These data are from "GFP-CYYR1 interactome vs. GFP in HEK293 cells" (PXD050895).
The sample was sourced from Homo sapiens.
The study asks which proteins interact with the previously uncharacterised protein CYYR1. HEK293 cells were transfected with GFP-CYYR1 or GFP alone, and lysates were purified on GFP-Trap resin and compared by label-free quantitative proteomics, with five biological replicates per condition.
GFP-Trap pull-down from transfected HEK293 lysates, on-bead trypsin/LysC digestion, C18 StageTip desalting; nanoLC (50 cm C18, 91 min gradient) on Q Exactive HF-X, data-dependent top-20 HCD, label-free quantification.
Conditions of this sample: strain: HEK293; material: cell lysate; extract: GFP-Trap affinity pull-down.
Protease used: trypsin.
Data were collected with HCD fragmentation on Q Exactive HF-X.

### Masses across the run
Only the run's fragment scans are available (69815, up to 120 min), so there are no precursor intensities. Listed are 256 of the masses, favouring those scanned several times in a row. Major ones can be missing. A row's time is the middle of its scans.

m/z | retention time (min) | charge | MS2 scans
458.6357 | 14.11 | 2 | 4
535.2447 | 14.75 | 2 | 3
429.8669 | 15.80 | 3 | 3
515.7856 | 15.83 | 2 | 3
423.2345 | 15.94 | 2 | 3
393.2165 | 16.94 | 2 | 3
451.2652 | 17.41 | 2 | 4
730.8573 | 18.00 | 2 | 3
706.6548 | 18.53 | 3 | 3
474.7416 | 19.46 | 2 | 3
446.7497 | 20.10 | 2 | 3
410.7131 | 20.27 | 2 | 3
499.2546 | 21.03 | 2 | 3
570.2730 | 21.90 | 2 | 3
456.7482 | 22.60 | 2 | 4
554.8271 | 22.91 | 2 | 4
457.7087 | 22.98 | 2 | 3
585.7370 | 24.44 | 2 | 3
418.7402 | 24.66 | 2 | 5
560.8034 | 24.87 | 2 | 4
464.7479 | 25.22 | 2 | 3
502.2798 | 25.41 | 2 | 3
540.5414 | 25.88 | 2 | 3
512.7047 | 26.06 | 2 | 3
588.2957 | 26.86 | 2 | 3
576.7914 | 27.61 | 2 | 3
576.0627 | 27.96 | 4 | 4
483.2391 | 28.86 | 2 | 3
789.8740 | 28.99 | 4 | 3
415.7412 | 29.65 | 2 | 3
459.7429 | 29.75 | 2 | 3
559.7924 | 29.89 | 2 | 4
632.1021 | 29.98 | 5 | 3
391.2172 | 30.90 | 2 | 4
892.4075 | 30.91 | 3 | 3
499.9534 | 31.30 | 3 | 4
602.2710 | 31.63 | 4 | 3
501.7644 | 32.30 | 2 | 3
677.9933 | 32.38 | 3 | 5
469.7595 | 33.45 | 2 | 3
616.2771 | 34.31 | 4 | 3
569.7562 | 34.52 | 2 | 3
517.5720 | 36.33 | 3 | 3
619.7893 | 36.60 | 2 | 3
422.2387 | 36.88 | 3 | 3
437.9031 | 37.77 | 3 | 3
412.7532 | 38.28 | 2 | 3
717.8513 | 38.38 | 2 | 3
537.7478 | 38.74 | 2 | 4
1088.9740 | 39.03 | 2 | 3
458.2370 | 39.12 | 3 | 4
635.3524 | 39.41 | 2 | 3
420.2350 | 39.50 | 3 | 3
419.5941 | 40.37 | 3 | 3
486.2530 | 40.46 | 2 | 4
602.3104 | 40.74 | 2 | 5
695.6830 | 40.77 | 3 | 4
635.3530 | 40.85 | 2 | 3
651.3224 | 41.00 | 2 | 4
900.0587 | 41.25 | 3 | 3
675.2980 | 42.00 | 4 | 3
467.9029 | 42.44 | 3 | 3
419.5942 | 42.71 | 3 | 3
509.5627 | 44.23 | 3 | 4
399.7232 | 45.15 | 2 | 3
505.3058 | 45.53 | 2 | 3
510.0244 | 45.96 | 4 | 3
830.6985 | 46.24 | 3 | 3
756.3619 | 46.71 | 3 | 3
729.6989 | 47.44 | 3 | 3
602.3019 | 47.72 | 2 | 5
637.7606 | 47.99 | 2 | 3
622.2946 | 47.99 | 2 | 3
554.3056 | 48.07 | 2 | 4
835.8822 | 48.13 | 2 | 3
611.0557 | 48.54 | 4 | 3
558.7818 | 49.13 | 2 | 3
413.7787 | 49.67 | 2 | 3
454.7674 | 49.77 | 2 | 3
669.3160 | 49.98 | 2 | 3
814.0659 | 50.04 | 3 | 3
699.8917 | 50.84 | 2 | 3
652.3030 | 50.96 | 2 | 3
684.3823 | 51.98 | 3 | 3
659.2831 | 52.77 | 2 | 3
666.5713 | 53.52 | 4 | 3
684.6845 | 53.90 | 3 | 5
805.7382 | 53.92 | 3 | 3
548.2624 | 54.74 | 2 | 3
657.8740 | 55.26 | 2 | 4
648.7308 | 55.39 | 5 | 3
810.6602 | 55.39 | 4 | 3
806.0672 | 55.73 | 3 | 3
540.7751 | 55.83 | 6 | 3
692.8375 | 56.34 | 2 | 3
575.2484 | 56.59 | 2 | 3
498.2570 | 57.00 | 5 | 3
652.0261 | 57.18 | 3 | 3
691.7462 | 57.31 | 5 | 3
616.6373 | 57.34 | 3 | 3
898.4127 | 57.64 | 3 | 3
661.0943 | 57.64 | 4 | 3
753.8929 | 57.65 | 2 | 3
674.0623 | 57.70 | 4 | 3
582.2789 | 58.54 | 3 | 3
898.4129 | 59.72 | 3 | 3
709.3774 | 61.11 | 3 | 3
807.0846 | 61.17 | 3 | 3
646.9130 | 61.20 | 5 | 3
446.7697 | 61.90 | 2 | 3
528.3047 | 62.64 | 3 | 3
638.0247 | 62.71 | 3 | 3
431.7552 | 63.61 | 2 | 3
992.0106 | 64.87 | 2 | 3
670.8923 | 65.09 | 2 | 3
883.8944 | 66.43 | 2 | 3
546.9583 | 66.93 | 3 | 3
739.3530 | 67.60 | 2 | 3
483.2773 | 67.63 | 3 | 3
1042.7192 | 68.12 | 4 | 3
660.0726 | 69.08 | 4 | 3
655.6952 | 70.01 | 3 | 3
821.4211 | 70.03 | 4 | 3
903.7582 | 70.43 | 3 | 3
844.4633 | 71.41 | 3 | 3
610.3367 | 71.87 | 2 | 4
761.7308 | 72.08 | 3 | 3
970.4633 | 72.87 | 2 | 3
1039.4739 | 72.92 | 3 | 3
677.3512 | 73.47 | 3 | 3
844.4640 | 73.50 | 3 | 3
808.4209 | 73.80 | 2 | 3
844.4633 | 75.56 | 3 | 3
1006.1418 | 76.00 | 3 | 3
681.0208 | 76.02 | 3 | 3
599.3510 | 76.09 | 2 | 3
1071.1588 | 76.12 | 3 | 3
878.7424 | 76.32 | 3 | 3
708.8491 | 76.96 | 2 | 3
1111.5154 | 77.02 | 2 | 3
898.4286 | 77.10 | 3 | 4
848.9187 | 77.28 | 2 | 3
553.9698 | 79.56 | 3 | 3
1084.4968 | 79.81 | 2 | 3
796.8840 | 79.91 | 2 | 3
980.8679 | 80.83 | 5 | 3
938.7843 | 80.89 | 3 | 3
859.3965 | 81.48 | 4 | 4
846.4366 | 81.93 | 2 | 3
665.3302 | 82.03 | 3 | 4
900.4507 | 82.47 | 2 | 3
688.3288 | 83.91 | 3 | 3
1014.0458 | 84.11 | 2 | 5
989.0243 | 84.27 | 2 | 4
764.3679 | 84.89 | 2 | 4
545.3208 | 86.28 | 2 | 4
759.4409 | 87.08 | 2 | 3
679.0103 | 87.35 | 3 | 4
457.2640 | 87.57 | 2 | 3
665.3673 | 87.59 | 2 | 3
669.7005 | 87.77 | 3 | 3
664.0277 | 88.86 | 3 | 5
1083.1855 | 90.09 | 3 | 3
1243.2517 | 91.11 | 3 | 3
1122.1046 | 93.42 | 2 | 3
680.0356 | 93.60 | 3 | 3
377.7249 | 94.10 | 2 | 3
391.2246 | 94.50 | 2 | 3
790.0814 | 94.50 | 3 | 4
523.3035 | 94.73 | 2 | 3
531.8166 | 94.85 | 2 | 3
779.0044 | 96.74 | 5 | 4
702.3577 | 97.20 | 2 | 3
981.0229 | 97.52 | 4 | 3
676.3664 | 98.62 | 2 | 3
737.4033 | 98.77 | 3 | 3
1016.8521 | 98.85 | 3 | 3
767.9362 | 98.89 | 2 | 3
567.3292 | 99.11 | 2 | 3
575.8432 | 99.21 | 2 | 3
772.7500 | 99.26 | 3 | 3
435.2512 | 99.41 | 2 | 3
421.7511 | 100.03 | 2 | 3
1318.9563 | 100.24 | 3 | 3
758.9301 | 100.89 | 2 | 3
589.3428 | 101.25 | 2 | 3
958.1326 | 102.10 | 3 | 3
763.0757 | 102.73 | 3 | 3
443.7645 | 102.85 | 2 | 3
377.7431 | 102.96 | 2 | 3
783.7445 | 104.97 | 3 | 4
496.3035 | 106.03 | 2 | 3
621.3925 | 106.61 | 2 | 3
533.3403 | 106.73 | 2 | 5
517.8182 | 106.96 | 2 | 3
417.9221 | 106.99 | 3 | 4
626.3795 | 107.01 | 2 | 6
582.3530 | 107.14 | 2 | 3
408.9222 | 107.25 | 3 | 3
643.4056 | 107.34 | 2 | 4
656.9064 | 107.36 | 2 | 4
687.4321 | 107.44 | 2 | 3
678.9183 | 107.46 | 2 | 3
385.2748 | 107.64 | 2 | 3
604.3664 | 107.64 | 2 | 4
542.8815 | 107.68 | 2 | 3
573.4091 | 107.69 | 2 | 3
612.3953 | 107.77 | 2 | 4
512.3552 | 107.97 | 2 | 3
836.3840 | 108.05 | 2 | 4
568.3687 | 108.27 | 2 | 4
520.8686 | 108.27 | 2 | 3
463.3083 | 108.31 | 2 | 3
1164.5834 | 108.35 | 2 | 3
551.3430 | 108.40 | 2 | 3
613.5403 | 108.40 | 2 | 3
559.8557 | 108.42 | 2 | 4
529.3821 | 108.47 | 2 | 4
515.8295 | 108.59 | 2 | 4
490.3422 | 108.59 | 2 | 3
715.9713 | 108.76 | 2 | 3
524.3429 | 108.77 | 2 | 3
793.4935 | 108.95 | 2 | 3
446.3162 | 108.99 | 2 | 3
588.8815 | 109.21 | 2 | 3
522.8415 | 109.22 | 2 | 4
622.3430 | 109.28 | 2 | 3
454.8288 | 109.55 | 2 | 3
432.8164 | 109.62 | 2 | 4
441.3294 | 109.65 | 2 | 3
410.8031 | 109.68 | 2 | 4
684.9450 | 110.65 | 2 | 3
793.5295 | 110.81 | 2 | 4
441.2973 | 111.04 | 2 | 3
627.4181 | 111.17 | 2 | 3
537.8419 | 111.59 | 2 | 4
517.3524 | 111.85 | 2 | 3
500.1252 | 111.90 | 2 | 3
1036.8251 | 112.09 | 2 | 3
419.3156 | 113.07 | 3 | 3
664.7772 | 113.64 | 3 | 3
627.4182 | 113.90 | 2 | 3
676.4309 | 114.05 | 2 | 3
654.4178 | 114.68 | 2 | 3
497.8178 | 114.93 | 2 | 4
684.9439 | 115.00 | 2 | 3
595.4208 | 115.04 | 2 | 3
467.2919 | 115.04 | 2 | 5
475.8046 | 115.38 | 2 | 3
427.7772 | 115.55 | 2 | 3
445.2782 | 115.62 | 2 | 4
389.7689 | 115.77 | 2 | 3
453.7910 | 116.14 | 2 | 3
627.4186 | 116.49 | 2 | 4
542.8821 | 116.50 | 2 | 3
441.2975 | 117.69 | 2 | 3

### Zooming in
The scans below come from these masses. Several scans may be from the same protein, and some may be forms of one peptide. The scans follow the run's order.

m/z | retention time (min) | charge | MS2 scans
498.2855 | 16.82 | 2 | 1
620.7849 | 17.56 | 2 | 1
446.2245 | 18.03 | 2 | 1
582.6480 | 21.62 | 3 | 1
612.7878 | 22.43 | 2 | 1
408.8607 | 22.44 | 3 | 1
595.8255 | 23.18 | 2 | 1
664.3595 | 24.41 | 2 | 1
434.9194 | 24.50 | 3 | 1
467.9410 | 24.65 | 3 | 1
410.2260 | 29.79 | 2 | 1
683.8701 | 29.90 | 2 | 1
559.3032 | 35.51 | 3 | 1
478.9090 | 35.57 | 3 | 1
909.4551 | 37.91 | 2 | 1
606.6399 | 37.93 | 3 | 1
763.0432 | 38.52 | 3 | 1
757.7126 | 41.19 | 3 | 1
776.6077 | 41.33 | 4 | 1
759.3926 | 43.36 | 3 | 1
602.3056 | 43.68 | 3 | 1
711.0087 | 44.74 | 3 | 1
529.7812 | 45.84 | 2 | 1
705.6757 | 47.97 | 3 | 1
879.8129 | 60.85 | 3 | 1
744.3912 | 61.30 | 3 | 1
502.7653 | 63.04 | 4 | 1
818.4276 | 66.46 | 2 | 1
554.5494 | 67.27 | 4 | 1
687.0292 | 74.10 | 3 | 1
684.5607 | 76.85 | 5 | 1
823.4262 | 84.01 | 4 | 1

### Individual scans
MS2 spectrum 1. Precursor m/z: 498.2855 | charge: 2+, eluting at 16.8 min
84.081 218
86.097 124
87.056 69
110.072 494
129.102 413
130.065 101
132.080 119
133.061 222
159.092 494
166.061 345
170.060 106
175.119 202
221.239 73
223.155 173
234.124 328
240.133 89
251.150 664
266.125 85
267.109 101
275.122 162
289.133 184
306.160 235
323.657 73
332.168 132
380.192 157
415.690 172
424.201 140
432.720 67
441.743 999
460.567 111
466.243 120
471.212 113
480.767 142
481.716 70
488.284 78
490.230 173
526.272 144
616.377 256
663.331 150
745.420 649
Best match: LHEKELAR
Match confidence: high, 99%
Close rivals: none close
Source protein: Golgin subfamily A member 4 (GOLGA4, Q13439)
Interpreted peaks:
84.081  immonium K-NH3
86.097  immonium L/I
110.072  immonium H
175.119  y1
223.155  a2
251.150  b2
267.109  int HE
380.192  b3
441.743  y7++
488.284  y4
616.377  y5
745.420  y6

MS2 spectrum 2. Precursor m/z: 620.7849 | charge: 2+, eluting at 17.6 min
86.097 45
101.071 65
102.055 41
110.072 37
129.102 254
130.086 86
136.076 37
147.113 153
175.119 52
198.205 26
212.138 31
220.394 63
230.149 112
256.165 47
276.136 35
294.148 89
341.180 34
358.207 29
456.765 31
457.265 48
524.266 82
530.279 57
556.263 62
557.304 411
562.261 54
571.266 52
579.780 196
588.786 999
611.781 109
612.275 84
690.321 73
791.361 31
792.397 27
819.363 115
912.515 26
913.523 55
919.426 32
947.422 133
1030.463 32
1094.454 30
Best match: EREFQEQM(ox)K
Match confidence: high, 99%
Close rivals: none close
Source protein: Golgin subfamily A member 4 (GOLGA4, Q13439)
Interpreted peaks:
101.071  immonium Q
102.055  a1
129.102  y1-H2O
130.086  y1-NH3
147.113  y1
230.149  y2-CH4SO
276.136  y2-H2O
294.148  y2
358.207  y3-CH4SO
524.266  y8-CH4SO++
556.263  y8++
562.261  b4
588.786  p-CH4SO++
611.781  p-H2O++
612.275  p-NH3++
690.321  b5
819.363  b6
919.426  a7
947.422  b7
1030.463  b8-CH4SO
1094.454  b8

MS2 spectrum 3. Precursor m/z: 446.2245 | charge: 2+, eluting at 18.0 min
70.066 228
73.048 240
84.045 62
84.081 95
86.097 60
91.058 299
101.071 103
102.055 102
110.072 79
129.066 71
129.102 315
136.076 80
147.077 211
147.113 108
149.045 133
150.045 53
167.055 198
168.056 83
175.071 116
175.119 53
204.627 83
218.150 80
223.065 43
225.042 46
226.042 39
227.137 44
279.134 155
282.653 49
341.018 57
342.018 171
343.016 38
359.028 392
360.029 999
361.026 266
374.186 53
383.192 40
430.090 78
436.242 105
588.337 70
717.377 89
Best match: SSEEQIAK
Match confidence: fairly high, 90%
Close rivals: none close
Source protein: Golgin subfamily A member 4 (GOLGA4, Q13439)
Interpreted peaks:
84.045  immonium E-H2O
84.081  immonium K-NH3
86.097  immonium L/I
101.071  immonium Q
102.055  immonium E
129.102  y1-H2O
147.077  a2
147.113  y1
175.071  b2
218.150  y2
588.337  y5
717.377  y6

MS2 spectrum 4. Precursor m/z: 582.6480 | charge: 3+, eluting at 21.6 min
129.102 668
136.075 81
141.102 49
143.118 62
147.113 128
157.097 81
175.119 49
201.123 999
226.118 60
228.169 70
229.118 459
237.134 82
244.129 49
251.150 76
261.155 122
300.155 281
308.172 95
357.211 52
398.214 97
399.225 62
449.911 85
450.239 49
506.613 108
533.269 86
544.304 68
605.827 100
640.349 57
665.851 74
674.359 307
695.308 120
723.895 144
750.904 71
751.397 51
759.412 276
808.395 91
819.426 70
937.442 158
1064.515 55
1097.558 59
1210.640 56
Best match: DLAVHLEAEKNKHNK
Match confidence: high, 99%
Close rivals: none close
Source protein: Golgin subfamily A member 4 (GOLGA4, Q13439)
Interpreted peaks:
129.102  y1-H2O
147.113  y1
201.123  a2
229.118  b2
237.134  int VH
244.129  y2-NH3
251.150  int HL
261.155  y2
300.155  b3
308.172  int AVH
398.214  y3
399.225  b4
506.613  y13+++
544.304  y14+++
605.827  y10++
640.349  y5
665.851  b12-H2O++
674.359  y11++
723.895  y12++
750.904  y13-NH3++
759.412  y13++
1097.558  y9
1210.640  y10

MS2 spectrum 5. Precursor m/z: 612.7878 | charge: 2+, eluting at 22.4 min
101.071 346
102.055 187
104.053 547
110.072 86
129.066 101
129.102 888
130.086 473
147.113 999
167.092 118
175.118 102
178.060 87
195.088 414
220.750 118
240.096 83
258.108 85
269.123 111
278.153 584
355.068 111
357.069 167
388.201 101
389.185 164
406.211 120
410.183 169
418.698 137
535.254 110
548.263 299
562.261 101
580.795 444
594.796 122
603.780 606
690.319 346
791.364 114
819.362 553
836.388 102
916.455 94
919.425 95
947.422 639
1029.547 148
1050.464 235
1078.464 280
Against scan 2, this peptide measures about 15.99 Da lighter. Shared peaks include that scan's b4, b5, b6, b7 and y1. Moved by the same mass, divided by the ion's charge: scan 2's b8 to 1078.464, y2 to 278.153, y8++ to 548.263.
Best match: EREFQEQMK
Match confidence: high, 99%
Close rivals: none close
Source protein: Golgin subfamily A member 4 (GOLGA4, Q13439)
Interpreted peaks:
101.071  immonium Q
102.055  a1
104.053  immonium M
129.102  y1-H2O
130.086  y1-NH3
147.113  y1
240.096  int QE-H2O
258.108  int QE
269.123  b2-NH3
278.153  y2
388.201  y3-H2O
389.185  y3-NH3
406.211  y3
410.183  b6++
535.254  y4
548.263  y8++
562.261  b4
603.780  p-H2O++
690.319  b5
791.364  a6
819.362  b6
919.425  a7
947.422  b7
1050.464  a8
1078.464  b8

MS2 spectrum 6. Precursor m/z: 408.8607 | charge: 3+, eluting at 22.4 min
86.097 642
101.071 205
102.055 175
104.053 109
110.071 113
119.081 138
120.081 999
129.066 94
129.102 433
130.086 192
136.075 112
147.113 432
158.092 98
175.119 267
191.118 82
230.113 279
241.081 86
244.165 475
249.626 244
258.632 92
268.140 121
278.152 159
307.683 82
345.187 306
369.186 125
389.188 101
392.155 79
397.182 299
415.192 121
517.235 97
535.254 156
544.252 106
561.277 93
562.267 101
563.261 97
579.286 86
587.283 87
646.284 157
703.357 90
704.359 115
The same neutral mass as scan 5, in a different charge state and at about the same time. Recurring here: scan 5's y1, y2 and y4.
Best match: EREFQEQMK
Match confidence: high, 99%
Close rivals: none close
Source protein: Golgin subfamily A member 4 (GOLGA4, Q13439)
Interpreted peaks:
101.071  immonium Q
102.055  a1
104.053  immonium M
120.081  immonium F
129.102  y1-H2O
130.086  y1-NH3
147.113  y1
268.140  b2-H2O
278.152  y2
389.188  y3-NH3
397.182  b3-H2O
415.192  b3
535.254  y4
544.252  b4-H2O
561.277  int REFQ
646.284  y5-NH3

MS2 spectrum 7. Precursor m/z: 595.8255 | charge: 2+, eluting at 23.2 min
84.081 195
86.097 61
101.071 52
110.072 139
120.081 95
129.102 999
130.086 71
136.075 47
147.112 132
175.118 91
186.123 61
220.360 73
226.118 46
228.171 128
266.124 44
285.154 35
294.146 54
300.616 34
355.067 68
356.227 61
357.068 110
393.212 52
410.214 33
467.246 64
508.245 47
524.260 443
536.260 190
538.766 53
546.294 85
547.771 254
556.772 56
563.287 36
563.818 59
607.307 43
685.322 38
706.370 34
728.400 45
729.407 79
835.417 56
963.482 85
Best match: VKQEVVDVM(ox)K
Match confidence: high, 99%
Close rivals: none close
Source protein: Golgin subfamily A member 4 (GOLGA4, Q13439)
Interpreted peaks:
84.081  immonium K-NH3
101.071  immonium Q
129.102  y1-H2O
130.086  y1-NH3
147.112  y1
228.171  b2
294.146  y2
356.227  b3
393.212  y3
508.245  y4
546.294  y9++
607.307  y5
706.370  y6
835.417  y7
963.482  y8

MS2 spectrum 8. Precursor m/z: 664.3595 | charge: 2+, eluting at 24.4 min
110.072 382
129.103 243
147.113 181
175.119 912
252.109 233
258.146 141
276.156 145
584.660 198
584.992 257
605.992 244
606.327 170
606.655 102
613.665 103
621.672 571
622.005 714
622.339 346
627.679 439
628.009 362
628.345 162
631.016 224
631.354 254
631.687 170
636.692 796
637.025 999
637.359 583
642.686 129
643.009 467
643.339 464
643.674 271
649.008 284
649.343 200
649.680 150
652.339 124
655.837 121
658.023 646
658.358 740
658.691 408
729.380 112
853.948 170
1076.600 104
Best match: HNKEITVMVEK
Match confidence: fairly high, 90%
Close rivals: none close
Source protein: Golgin subfamily A member 4 (GOLGA4, Q13439)
Interpreted peaks:
110.072  immonium H
129.103  y1-H2O
147.113  y1
252.109  b2
258.146  y2-H2O
276.156  y2
655.837  p-NH3++
1076.600  y9

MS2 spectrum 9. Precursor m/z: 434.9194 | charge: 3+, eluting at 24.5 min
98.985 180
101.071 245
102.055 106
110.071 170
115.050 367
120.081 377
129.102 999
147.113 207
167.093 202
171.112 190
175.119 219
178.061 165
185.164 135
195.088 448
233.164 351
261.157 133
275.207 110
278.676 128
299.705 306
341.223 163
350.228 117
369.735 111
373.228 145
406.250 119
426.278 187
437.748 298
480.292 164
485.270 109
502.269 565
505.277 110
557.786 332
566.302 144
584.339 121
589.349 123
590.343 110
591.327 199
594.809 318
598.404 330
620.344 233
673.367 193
Compared with scan 7, this peptide measures about 112.10 Da heavier. Recurring here: that scan's y1. Shifted by that mass: that scan's y2 to 406.250 (y3 here), y4 to 620.344 (y5 here).
Best match: VKQEVVDVMKK
Match confidence: fairly high, 90%
Close rivals: none close
Source protein: Golgin subfamily A member 4 (GOLGA4, Q13439)
Interpreted peaks:
101.071  immonium Q
102.055  immonium E
129.102  y1-H2O
147.113  y1
275.207  y2
406.250  y3
485.270  b4
584.339  b5
620.344  y5

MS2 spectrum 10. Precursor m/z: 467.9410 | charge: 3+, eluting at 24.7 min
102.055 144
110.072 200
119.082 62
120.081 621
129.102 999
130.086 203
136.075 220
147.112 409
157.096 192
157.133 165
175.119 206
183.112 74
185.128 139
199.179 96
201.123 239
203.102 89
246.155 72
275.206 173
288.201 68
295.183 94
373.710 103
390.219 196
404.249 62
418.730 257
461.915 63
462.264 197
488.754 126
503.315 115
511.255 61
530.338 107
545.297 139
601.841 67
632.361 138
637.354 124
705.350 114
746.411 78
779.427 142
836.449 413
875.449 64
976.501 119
Best match: KAILTESENKLR
Match confidence: high, 99%
Close rivals: none close
Source protein: Golgin subfamily A member 4 (GOLGA4, Q13439)
Interpreted peaks:
102.055  immonium E
175.119  y1
183.112  b2-NH3
288.201  y2
373.710  y6++
462.264  p-NH3+++
488.754  y8++
530.338  y4
545.297  y9++
601.841  y10++
637.354  y11++
746.411  y6
875.449  y7
976.501  y8
Likely interfering peptide: VGFEVEKK [z=2] - y1 147.112, b2 157.096, y2 275.206, y3 404.249, y4 503.315, y5 632.361, y6 779.427, y7 836.449

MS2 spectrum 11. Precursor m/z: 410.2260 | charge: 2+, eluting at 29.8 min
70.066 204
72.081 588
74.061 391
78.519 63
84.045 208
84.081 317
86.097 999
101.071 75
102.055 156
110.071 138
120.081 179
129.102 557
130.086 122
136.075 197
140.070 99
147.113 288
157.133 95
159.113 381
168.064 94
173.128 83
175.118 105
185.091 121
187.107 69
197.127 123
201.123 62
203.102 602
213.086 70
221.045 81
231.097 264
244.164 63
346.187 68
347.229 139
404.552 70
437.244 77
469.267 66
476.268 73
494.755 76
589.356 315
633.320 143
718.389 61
Best match: TELESLK
Match confidence: high, 99%
Close rivals: none close
Source protein: Golgin subfamily A member 4 (GOLGA4, Q13439)
Interpreted peaks:
74.061  a1
84.045  immonium E-H2O
84.081  immonium K-NH3
86.097  immonium L/I
102.055  immonium E
129.102  y1-H2O
130.086  y1-NH3
147.113  y1
173.128  int SL-CO
201.123  int SL
203.102  a2
213.086  b2-H2O
231.097  b2
347.229  y3
476.268  y4
589.356  y5
718.389  y6

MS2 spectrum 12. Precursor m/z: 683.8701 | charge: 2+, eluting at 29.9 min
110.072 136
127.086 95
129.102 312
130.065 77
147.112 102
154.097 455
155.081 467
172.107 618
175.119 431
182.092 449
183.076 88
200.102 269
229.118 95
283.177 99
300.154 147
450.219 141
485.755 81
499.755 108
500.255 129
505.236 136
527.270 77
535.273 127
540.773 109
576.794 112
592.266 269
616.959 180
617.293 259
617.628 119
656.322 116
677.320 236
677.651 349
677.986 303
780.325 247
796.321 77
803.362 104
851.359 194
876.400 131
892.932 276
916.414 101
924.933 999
Against scan 4, this peptide measures about 379.20 Da lighter. Shared peaks include that scan's b2, b3 and y1.
Best match: DLAVHLEAEKNK
Match confidence: fairly high, 90%
Close rivals: none close
Source protein: Golgin subfamily A member 4 (GOLGA4, Q13439)
Interpreted peaks:
110.072  immonium H
129.102  y1-H2O
147.112  y1
229.118  b2
300.154  b3

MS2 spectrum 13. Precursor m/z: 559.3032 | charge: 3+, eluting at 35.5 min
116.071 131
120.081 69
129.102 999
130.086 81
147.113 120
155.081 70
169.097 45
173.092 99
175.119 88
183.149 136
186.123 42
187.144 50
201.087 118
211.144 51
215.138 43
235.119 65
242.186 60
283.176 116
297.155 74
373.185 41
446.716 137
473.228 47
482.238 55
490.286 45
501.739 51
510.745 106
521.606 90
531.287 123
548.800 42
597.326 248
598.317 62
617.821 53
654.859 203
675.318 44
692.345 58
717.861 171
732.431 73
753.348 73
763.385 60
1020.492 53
Best match: LKAEMDEQIKTIEK
Match confidence: fairly high, 90%
Close rivals: none close
Source protein: Golgin subfamily A member 4 (GOLGA4, Q13439)
Interpreted peaks:
129.102  y1-H2O
130.086  y1-NH3
147.113  y1
242.186  b2
490.286  y4
521.606  y13+++
617.821  y10++
717.861  y12++

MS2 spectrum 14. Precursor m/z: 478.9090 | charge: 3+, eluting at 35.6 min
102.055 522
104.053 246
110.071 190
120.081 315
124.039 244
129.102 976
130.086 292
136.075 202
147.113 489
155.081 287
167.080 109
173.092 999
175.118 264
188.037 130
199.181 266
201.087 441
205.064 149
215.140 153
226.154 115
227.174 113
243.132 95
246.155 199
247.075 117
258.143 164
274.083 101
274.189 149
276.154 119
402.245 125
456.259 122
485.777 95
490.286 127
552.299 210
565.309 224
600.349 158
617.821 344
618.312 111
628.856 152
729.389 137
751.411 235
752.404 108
Compared with scan 13, the neutral mass is about 241.18 Da lighter. Recurring here: scan 13's y1, y4 and y10++.
Best match: AEMDEQIKTIEK
Match confidence: fairly high, 90%
Close rivals: none close
Source protein: Golgin subfamily A member 4 (GOLGA4, Q13439)
Interpreted peaks:
102.055  immonium E
104.053  immonium M
129.102  y1-H2O
130.086  y1-NH3
147.113  y1
173.092  a2
201.087  b2
258.143  y2-H2O
276.154  y2
485.777  y8-H2O++
490.286  y4
552.299  y9++
617.821  y10++

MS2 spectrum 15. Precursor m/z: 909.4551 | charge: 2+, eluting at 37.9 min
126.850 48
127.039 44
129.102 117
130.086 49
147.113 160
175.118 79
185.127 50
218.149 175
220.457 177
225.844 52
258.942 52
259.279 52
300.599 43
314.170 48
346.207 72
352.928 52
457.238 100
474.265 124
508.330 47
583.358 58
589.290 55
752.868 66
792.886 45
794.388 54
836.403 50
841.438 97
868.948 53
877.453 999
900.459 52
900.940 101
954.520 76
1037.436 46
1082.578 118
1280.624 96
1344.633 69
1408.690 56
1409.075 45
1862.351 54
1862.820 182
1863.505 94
Best match: IAELREELQM(ox)DQQAK
Match confidence: high, 99%
Close rivals: none close
Source protein: Golgin subfamily A member 4 (GOLGA4, Q13439)
Interpreted peaks:
129.102  y1-H2O
130.086  y1-NH3
147.113  y1
185.127  b2
218.149  y2
314.170  b3
346.207  y3
457.238  y4-NH3
474.265  y4
583.358  b5
589.290  y5
752.868  y12++
836.403  b14++
841.438  b7
877.453  p-CH4SO++
900.940  p-NH3++
954.520  b8
1082.578  b9
1344.633  b11

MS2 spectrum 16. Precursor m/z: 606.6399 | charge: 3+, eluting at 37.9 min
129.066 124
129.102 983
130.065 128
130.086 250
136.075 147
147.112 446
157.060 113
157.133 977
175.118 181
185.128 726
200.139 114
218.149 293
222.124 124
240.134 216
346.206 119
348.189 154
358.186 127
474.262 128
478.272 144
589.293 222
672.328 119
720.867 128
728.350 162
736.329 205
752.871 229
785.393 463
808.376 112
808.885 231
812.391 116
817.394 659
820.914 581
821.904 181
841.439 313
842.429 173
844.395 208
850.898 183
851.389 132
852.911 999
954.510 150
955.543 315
Same neutral mass as scan 15, at another charge and at about the same time. Recurring here: that scan's b2, b7, y1, y2, y3, y4, y5 and y12++.
Best match: IAELREELQM(ox)DQQAK
Match confidence: high, 99%
Close rivals: none close
Source protein: Golgin subfamily A member 4 (GOLGA4, Q13439)
Interpreted peaks:
129.102  y1-H2O
130.086  y1-NH3
147.112  y1
157.133  a2
185.128  b2
200.139  y2-H2O
218.149  y2
346.206  y3
348.189  b6-NH3++
474.262  y4
589.293  y5
672.328  y6-CH4SO
728.350  b12-NH3++
736.329  y6
752.871  y12++
785.393  y13-CH4SO++
808.885  y13-NH3++
817.394  y13++
820.914  y14-CH4SO++
841.439  b7
844.395  y14-NH3++
852.911  y14++

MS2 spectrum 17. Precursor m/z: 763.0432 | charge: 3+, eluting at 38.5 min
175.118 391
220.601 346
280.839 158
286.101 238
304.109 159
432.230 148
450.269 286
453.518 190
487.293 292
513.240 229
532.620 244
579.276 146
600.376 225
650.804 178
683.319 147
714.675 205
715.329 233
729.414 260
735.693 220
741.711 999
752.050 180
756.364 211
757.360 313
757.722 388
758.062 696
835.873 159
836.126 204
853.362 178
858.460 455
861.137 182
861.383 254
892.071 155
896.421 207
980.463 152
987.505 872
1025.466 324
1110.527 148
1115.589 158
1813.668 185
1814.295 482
Best match: RQMHETLEM(ox)KEEEIAQLR
Match confidence: fairly high, 90%
Close rivals: none close
Source protein: Golgin subfamily A member 4 (GOLGA4, Q13439)
Interpreted peaks:
175.118  y1
487.293  y4
513.240  b8++
600.376  y5
650.804  b10++
715.329  b11++
729.414  y6
757.360  p-NH3+++
835.873  b13-NH3++
858.460  y7
896.421  b7
987.505  y8
1025.466  b8
1115.589  y9

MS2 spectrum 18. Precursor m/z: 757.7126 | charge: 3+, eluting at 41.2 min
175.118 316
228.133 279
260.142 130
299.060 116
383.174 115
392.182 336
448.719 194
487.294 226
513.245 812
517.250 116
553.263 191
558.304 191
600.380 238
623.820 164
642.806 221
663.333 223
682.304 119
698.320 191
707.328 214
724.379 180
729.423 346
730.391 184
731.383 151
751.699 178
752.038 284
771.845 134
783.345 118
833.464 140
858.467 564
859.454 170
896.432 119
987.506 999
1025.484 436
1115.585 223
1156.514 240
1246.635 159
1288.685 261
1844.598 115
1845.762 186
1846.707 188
Compared with scan 17, this peptide measures about 15.99 Da lighter. Recurring here: scan 17's b8++, y1, y4, y5, y6, y7, y8 and y9. Shifted by that mass, divided by the ion's charge: that scan's b10++ to 642.806, b11++ to 707.328.
Best match: RQMHETLEMKEEEIAQLR
Match confidence: high, 99%
Close rivals: none close
Source protein: Golgin subfamily A member 4 (GOLGA4, Q13439)
Interpreted peaks:
175.118  y1
260.142  int MK
383.174  b6-H2O++
392.182  b6++
448.719  b7++
487.294  y4
513.245  b8++
553.263  b4
558.304  y9++
600.380  y5
623.820  y10++
642.806  b10++
682.304  b5
698.320  b11-H2O++
707.328  b11++
729.423  y6
751.699  p-H2O+++
752.038  p-NH3+++
771.845  b12++
783.345  b6
858.467  y7
896.432  b7
987.506  y8
1025.484  b8
1115.585  y9
1156.514  b9
1246.635  y10

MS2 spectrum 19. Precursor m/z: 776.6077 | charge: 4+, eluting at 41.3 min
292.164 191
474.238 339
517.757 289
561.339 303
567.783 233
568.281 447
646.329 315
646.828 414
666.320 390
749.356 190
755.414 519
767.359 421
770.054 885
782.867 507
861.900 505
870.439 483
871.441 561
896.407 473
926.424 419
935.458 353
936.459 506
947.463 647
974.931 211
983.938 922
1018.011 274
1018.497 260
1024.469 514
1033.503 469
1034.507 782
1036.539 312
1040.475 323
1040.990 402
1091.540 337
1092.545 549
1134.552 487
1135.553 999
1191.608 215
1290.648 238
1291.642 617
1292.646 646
Best match: SRTSSFTEQLDEGTPNRESGDTQSFAQK
Match confidence: fairly high, 90%
Close rivals: none close
Source protein: Golgin subfamily A member 4 (GOLGA4, Q13439)
Interpreted peaks:
666.320  b6
749.356  b7-H2O
767.359  b7
782.867  y14++
861.900  y16++
896.407  b8
926.424  y17++
974.931  y18-H2O++
983.938  y18++
1024.469  b9
1040.475  y19++

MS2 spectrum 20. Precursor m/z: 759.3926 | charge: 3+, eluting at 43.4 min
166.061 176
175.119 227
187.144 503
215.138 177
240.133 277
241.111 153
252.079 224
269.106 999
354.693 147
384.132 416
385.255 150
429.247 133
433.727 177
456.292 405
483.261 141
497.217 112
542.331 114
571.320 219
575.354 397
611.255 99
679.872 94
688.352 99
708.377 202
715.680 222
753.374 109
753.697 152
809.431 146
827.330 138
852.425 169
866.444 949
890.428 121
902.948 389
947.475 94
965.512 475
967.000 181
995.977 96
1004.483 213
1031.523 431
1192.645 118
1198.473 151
Best match: TIEKTSEEERISLQQELSR
Match confidence: fairly high, 90%
Close rivals: none close
Source protein: Golgin subfamily A member 4 (GOLGA4, Q13439)
Interpreted peaks:
175.119  y1
187.144  a2
215.138  b2
679.872  y11++
852.425  y14++
902.948  y15++
967.000  y16++
1031.523  y17++
Likely interfering peptide: MHDLNTDQENLVGTHDAPIR [z=3] - b2 269.106, b3 384.132, y3 385.255, y4 456.292, b4 497.217, y5 571.320, b5 611.255, y6 708.377, b7 827.330, y8 866.444, y9 965.512, y11 1192.645, b10 1198.473

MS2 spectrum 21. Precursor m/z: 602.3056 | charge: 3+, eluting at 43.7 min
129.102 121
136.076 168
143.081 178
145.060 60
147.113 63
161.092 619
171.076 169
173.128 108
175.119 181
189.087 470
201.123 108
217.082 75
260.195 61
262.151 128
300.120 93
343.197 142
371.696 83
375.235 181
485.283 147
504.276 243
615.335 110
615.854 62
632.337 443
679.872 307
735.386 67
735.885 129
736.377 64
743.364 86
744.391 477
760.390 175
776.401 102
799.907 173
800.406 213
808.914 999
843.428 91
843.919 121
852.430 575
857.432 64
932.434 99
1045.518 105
Compared with scan 20, this peptide measures about 471.26 Da lighter. The peaks in common include scan 20's y1, y11++ and y14++.
Best match: TSEEERISLQQELSR
Match confidence: high, 99%
Close rivals: none close
Source protein: Golgin subfamily A member 4 (GOLGA4, Q13439)
Interpreted peaks:
161.092  a2
171.076  b2-H2O
173.128  int IS-CO
175.119  y1
189.087  b2
201.123  int IS
217.082  int SE
262.151  y2
300.120  b3-H2O
371.696  y6-H2O++
375.235  y3
504.276  y4
632.337  y5
679.872  y11++
735.386  y12-H2O++
735.885  y12-NH3++
743.364  y6-NH3
744.391  y12++
760.390  y6
799.907  y13-H2O++
800.406  y13-NH3++
808.914  y13++
843.428  y14-H2O++
843.919  y14-NH3++
852.430  y14++
932.434  b8
1045.518  b9

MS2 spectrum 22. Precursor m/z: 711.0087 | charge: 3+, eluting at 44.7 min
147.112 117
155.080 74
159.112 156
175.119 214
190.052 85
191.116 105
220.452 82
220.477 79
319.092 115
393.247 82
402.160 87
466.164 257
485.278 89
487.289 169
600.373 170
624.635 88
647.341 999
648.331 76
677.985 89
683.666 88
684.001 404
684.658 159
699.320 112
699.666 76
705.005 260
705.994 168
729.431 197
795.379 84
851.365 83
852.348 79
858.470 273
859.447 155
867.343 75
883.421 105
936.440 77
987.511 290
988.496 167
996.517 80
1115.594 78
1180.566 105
Relative to scan 17, this peptide measures about 156.10 Da lighter. Shared peaks include that scan's y1, y4, y5, y6, y7, y8 and y9.
Best match: QMHETLEM(ox)KEEEIAQLR
Match confidence: fairly high, 85%
Close rivals: none close
Source protein: Golgin subfamily A member 4 (GOLGA4, Q13439)
Interpreted peaks:
175.119  y1
487.289  y4
600.373  y5
705.005  p-H2O+++
729.431  y6
851.365  b7-H2O
852.348  b7-NH3
858.470  y7
987.511  y8
1115.594  y9

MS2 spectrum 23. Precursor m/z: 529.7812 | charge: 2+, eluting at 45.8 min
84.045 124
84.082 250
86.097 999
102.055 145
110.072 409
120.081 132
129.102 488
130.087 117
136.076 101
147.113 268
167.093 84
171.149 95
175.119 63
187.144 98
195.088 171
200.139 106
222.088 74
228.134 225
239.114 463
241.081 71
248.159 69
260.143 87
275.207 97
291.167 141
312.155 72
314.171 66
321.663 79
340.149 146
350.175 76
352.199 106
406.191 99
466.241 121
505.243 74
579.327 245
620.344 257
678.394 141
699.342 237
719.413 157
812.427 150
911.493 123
Compared with scan 9, this peptide measures about 244.19 Da lighter. Recurring here: that scan's y1, y2 and y5. Shifted by that mass: that scan's b4 to 241.081 (b2 here), b5 to 340.149 (b3 here).
Best match: (pyro)-QEVVDVMKK
Match confidence: high, 99%
Close rivals: none close
Source protein: Golgin subfamily A member 4 (GOLGA4, Q13439)
Interpreted peaks:
84.045  a1
84.082  immonium K-NH3
102.055  immonium E
129.102  y1-H2O
130.087  y1-NH3
147.113  y1
241.081  b2
275.207  y2
312.155  a3
340.149  b3
620.344  y5
719.413  y6

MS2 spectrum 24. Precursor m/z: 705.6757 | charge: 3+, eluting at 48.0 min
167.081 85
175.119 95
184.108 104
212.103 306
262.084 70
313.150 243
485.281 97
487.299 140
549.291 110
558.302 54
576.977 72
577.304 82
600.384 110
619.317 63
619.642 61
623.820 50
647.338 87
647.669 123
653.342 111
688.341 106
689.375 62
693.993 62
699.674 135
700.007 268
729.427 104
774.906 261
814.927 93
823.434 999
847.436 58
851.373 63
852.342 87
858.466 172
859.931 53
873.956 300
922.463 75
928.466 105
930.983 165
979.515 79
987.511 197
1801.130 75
Against scan 22, this peptide measures about 16.00 Da lighter. The peaks in common include scan 22's y1, y4, y5, y6, y7 and y8.
Best match: QMHETLEMKEEEIAQLR
Match confidence: high, 99%
Close rivals: none close
Source protein: Golgin subfamily A member 4 (GOLGA4, Q13439)
Interpreted peaks:
175.119  y1
487.299  y4
549.291  y9-H2O++
558.302  y9++
600.384  y5
623.820  y10++
688.341  y11++
699.674  p-H2O+++
700.007  p-NH3+++
729.427  y6
851.373  b7-H2O
852.342  b7-NH3
858.466  y7
859.931  y14++
928.466  y15++
987.511  y8

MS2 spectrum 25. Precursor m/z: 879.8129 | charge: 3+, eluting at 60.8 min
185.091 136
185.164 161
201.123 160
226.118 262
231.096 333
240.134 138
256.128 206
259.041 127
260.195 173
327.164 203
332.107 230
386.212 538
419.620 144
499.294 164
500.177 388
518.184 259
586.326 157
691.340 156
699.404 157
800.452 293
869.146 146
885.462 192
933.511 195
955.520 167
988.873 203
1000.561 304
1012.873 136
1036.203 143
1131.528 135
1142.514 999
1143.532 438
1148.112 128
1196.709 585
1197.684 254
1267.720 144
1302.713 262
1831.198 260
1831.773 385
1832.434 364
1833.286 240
Best match: TELESLKHQQDALWTEKLQVLK
Match confidence: low, 60%
Close rivals: none close
Source protein: Golgin subfamily A member 4 (GOLGA4, Q13439), if the peptide is right
Interpreted peaks:
231.096  b2
260.195  y2

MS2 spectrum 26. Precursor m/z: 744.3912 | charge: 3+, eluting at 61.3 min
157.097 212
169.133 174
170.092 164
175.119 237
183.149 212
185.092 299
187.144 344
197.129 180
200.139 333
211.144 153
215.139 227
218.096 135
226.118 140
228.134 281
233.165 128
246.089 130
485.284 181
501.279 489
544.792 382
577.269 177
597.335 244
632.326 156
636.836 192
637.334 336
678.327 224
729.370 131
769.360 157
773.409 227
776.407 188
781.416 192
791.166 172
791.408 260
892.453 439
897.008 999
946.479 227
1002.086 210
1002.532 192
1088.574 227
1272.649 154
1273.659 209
Best match: NLIEQLEQDKGM(ox)VIAETKR
Match confidence: low, 60%
Close rivals: none close
Source protein: Golgin subfamily A member 4 (GOLGA4, Q13439), if the peptide is right
Interpreted peaks:
175.119  y1
200.139  a2
228.134  b2
1002.532  y17++

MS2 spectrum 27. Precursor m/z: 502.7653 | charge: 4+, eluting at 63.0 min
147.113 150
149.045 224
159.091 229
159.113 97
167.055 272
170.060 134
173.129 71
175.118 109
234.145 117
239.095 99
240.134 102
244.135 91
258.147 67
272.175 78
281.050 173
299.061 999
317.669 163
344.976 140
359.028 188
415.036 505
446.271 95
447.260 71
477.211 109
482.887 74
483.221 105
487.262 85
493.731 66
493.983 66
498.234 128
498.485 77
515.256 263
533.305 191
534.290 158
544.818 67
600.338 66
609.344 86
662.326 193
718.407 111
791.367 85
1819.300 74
Best match: SERAAFEELEKALSTAQK
Match confidence: fairly high, 90%
Close rivals: none close
Source protein: Golgin subfamily A member 4 (GOLGA4, Q13439)
Interpreted peaks:
147.113  y1
258.147  y2-NH3
447.260  y4
487.262  a5
498.234  b5-NH3
515.256  b5
534.290  y5
544.818  y10++
600.338  y11-H2O++
609.344  y11++
662.326  b6
718.407  y7
791.367  b7

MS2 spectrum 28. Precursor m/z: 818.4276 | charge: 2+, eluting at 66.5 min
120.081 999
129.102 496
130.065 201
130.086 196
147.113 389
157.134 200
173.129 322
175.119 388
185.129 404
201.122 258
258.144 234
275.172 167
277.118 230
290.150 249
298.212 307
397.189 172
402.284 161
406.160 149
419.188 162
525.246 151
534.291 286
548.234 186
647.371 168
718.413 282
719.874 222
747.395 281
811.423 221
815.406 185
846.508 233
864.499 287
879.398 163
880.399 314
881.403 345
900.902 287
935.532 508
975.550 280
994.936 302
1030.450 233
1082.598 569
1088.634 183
Against scan 27, this peptide measures about 372.19 Da lighter. The peaks in common include that scan's y1, y5 and y7.
Best match: AAFEELEKALSTAQK
Match confidence: fairly high, 90%
Close rivals: none close
Source protein: Golgin subfamily A member 4 (GOLGA4, Q13439)
Interpreted peaks:
120.081  immonium F
129.102  y1-H2O
130.086  y1-NH3
147.113  y1
258.144  y2-NH3
275.172  y2
290.150  b3
406.160  int FEE
419.188  b4
534.291  y5
548.234  b5
647.371  y6
718.413  y7
747.395  y13++
846.508  y8
975.550  y9
1088.634  y10

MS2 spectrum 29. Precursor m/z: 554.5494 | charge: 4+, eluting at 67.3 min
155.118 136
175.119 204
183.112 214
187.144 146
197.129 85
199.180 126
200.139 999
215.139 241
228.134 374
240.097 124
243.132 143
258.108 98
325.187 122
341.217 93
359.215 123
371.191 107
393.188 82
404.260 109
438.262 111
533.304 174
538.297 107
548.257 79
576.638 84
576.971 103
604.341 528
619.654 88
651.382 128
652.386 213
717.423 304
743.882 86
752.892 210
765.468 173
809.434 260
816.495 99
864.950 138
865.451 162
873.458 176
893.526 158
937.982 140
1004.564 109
Best match: NLIEQLEQDKGMVIAETKR
Match confidence: high, 99%
Close rivals: none close
Source protein: Golgin subfamily A member 4 (GOLGA4, Q13439)
Interpreted peaks:
175.119  y1
200.139  a2
215.139  int IE-CO
228.134  b2
240.097  int EQ-H2O
243.132  int IE
258.108  int EQ
341.217  b3
359.215  y6++
371.191  int IEQ
404.260  y3
533.304  y4
604.341  y5
717.423  y6
743.882  y13-H2O++
752.892  y13++
809.434  y14++
816.495  y7
864.950  y15-NH3++
865.451  y15-NH3++ isotope
873.458  y15++
937.982  y16++
1004.564  y9

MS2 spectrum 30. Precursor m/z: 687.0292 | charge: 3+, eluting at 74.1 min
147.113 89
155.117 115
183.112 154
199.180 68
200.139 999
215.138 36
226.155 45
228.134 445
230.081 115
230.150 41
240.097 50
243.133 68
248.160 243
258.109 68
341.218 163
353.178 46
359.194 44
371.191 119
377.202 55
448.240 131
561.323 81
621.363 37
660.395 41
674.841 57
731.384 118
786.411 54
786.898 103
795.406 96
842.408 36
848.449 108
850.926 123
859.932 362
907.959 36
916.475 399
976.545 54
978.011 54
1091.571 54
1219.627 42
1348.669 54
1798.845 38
Against scan 29, the neutral mass is about 156.10 Da lighter. The peaks in common include that scan's b2 and b3. Moved by the same mass: that scan's y3 to 248.160 (y2 here), y4 to 377.202 (y3 here), y5 to 448.240 (y4 here), y6 to 561.323 (y5 here), y7 to 660.395 (y6 here).
Best match: NLIEQLEQDKGMVIAETK
Match confidence: high, 99%
Close rivals: none close
Source protein: Golgin subfamily A member 4 (GOLGA4, Q13439)
Interpreted peaks:
147.113  y1
200.139  a2
215.138  int IE-CO
228.134  b2
230.150  y2-H2O
240.097  int EQ-H2O
243.133  int IE
248.160  y2
258.109  int EQ
341.218  b3
359.194  y3-H2O
371.191  int IEQ
377.202  y3
448.240  y4
561.323  y5
660.395  y6
674.841  y12++
731.384  y13++
786.411  y14-H2O++
786.898  y14-NH3++
795.406  y14++
848.449  y8
850.926  y15-H2O++
859.932  y15++
907.959  y16-NH3++
916.475  y16++
976.545  y9
1091.571  y10
1219.627  y11
1348.669  y12

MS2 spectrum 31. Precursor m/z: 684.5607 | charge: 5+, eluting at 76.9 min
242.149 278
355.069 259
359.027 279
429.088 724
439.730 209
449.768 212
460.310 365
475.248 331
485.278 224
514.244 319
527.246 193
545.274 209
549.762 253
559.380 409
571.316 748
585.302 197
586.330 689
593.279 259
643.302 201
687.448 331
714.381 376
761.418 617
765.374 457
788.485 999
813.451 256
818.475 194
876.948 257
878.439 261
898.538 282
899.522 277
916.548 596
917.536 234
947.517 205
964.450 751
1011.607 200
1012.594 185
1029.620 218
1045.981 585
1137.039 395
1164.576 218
Best match: KHLQEEFDASLEEKDQYISVLQTQVSLLK
Match confidence: fairly high, 90%
Close rivals: none close
Source protein: Golgin subfamily A member 4 (GOLGA4, Q13439)
Interpreted peaks:
242.149  int LQ
449.768  y8-H2O++
460.310  y4
514.244  b8++
549.762  b9++
559.380  y5
593.279  b10++
643.302  b16+++
788.485  y7
898.538  y8-H2O
899.522  y8-NH3
916.548  y8
964.450  b16++
1011.607  y9-H2O
1012.594  y9-NH3
1029.620  y9
1045.981  b17++
1137.039  b19-H2O++

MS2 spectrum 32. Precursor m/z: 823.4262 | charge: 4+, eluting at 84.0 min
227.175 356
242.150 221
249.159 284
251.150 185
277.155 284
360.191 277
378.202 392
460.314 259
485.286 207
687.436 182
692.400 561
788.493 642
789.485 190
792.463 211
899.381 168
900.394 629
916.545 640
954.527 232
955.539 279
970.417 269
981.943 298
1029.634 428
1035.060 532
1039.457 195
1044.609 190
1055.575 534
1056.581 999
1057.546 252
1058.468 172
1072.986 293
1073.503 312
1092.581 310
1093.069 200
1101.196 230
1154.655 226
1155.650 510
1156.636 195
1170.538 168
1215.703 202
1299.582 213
Against scan 31, the neutral mass is about 128.09 Da lighter. The peaks in common include scan 31's y4, y7, y8 and y9. Shifted by that mass, divided by the ion's charge: scan 31's b16++ to 900.394 (b15++ here), b17++ to 981.943 (b16++ here).
Best match: HLQEEFDASLEEKDQYISVLQTQVSLLK
Match confidence: fairly high, 90%
Close rivals: none close
Source protein: Golgin subfamily A member 4 (GOLGA4, Q13439)
Interpreted peaks:
251.150  b2
460.314  y4
687.436  y6
788.493  y7
899.381  b7
900.394  b15++
916.545  y8
970.417  b8
981.943  b16++
1029.634  y9
1039.457  b9-H2O
1072.986  b18-H2O++
1073.503  b18-NH3++
1170.538  b10
1299.582  b11
Likely interfering peptide: LYTLVTYVPVTTFK [z=2] - b2 277.155, b3 378.202, y6 692.400, y8 954.527, y9 1055.575

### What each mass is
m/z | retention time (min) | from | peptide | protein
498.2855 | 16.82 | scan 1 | LHEKELAR | GOLGA4
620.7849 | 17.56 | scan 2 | EREFQEQM(ox)K | GOLGA4
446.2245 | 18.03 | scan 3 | SSEEQIAK | GOLGA4
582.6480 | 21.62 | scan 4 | DLAVHLEAEKNKHNK | GOLGA4
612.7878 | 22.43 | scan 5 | EREFQEQMK | GOLGA4
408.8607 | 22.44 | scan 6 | EREFQEQMK | GOLGA4
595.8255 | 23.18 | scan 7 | VKQEVVDVM(ox)K | GOLGA4
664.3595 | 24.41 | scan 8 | HNKEITVMVEK | GOLGA4
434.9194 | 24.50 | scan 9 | VKQEVVDVMKK | GOLGA4
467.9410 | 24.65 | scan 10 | KAILTESENKLR | GOLGA4
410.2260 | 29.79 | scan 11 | TELESLK | GOLGA4
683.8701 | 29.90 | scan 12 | DLAVHLEAEKNK | GOLGA4
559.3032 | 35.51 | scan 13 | LKAEMDEQIKTIEK | GOLGA4
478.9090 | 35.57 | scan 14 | AEMDEQIKTIEK | GOLGA4
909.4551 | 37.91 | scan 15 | IAELREELQM(ox)DQQAK | GOLGA4
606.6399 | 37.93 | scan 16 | IAELREELQM(ox)DQQAK | GOLGA4
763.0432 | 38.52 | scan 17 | RQMHETLEM(ox)KEEEIAQLR | GOLGA4
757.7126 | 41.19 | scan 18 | RQMHETLEMKEEEIAQLR | GOLGA4
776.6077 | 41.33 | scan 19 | SRTSSFTEQLDEGTPNRESGDTQSFAQK | GOLGA4
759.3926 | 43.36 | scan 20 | TIEKTSEEERISLQQELSR | GOLGA4
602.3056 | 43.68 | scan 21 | TSEEERISLQQELSR | GOLGA4
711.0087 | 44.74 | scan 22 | QMHETLEM(ox)KEEEIAQLR | GOLGA4
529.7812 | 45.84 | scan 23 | (pyro)-QEVVDVMKK | GOLGA4
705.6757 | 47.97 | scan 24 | QMHETLEMKEEEIAQLR | GOLGA4
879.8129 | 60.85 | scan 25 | TELESLKHQQDALWTEKLQVLK (uncertain) | GOLGA4, if the peptide is right
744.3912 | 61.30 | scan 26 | NLIEQLEQDKGM(ox)VIAETKR (uncertain) | GOLGA4, if the peptide is right
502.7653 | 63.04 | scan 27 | SERAAFEELEKALSTAQK | GOLGA4
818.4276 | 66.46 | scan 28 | AAFEELEKALSTAQK | GOLGA4
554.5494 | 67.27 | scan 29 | NLIEQLEQDKGMVIAETKR | GOLGA4
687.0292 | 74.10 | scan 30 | NLIEQLEQDKGMVIAETK | GOLGA4
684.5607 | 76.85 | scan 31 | KHLQEEFDASLEEKDQYISVLQTQVSLLK | GOLGA4
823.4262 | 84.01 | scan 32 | HLQEEFDASLEEKDQYISVLQTQVSLLK | GOLGA4

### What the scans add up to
- Scans 1, 2, 3, 4, 5, 6, 7, 8, 9, 10, 11, 12, 13, 14, 15, 16, 17, 18, 19, 20, 21, 22, 23, 24, 27, 28, 29, 30, 31 and 32: 25 peptides of Golgin subfamily A member 4 (GOLGA4, Q13439). These scans cover residues 37-64, 189-232, 353-388, 408-425, 433-480, 484-491, 504-512, 545-556, 589-611 and 614-620 of its 2230 residues. Scans 25 and 26 may belong here too.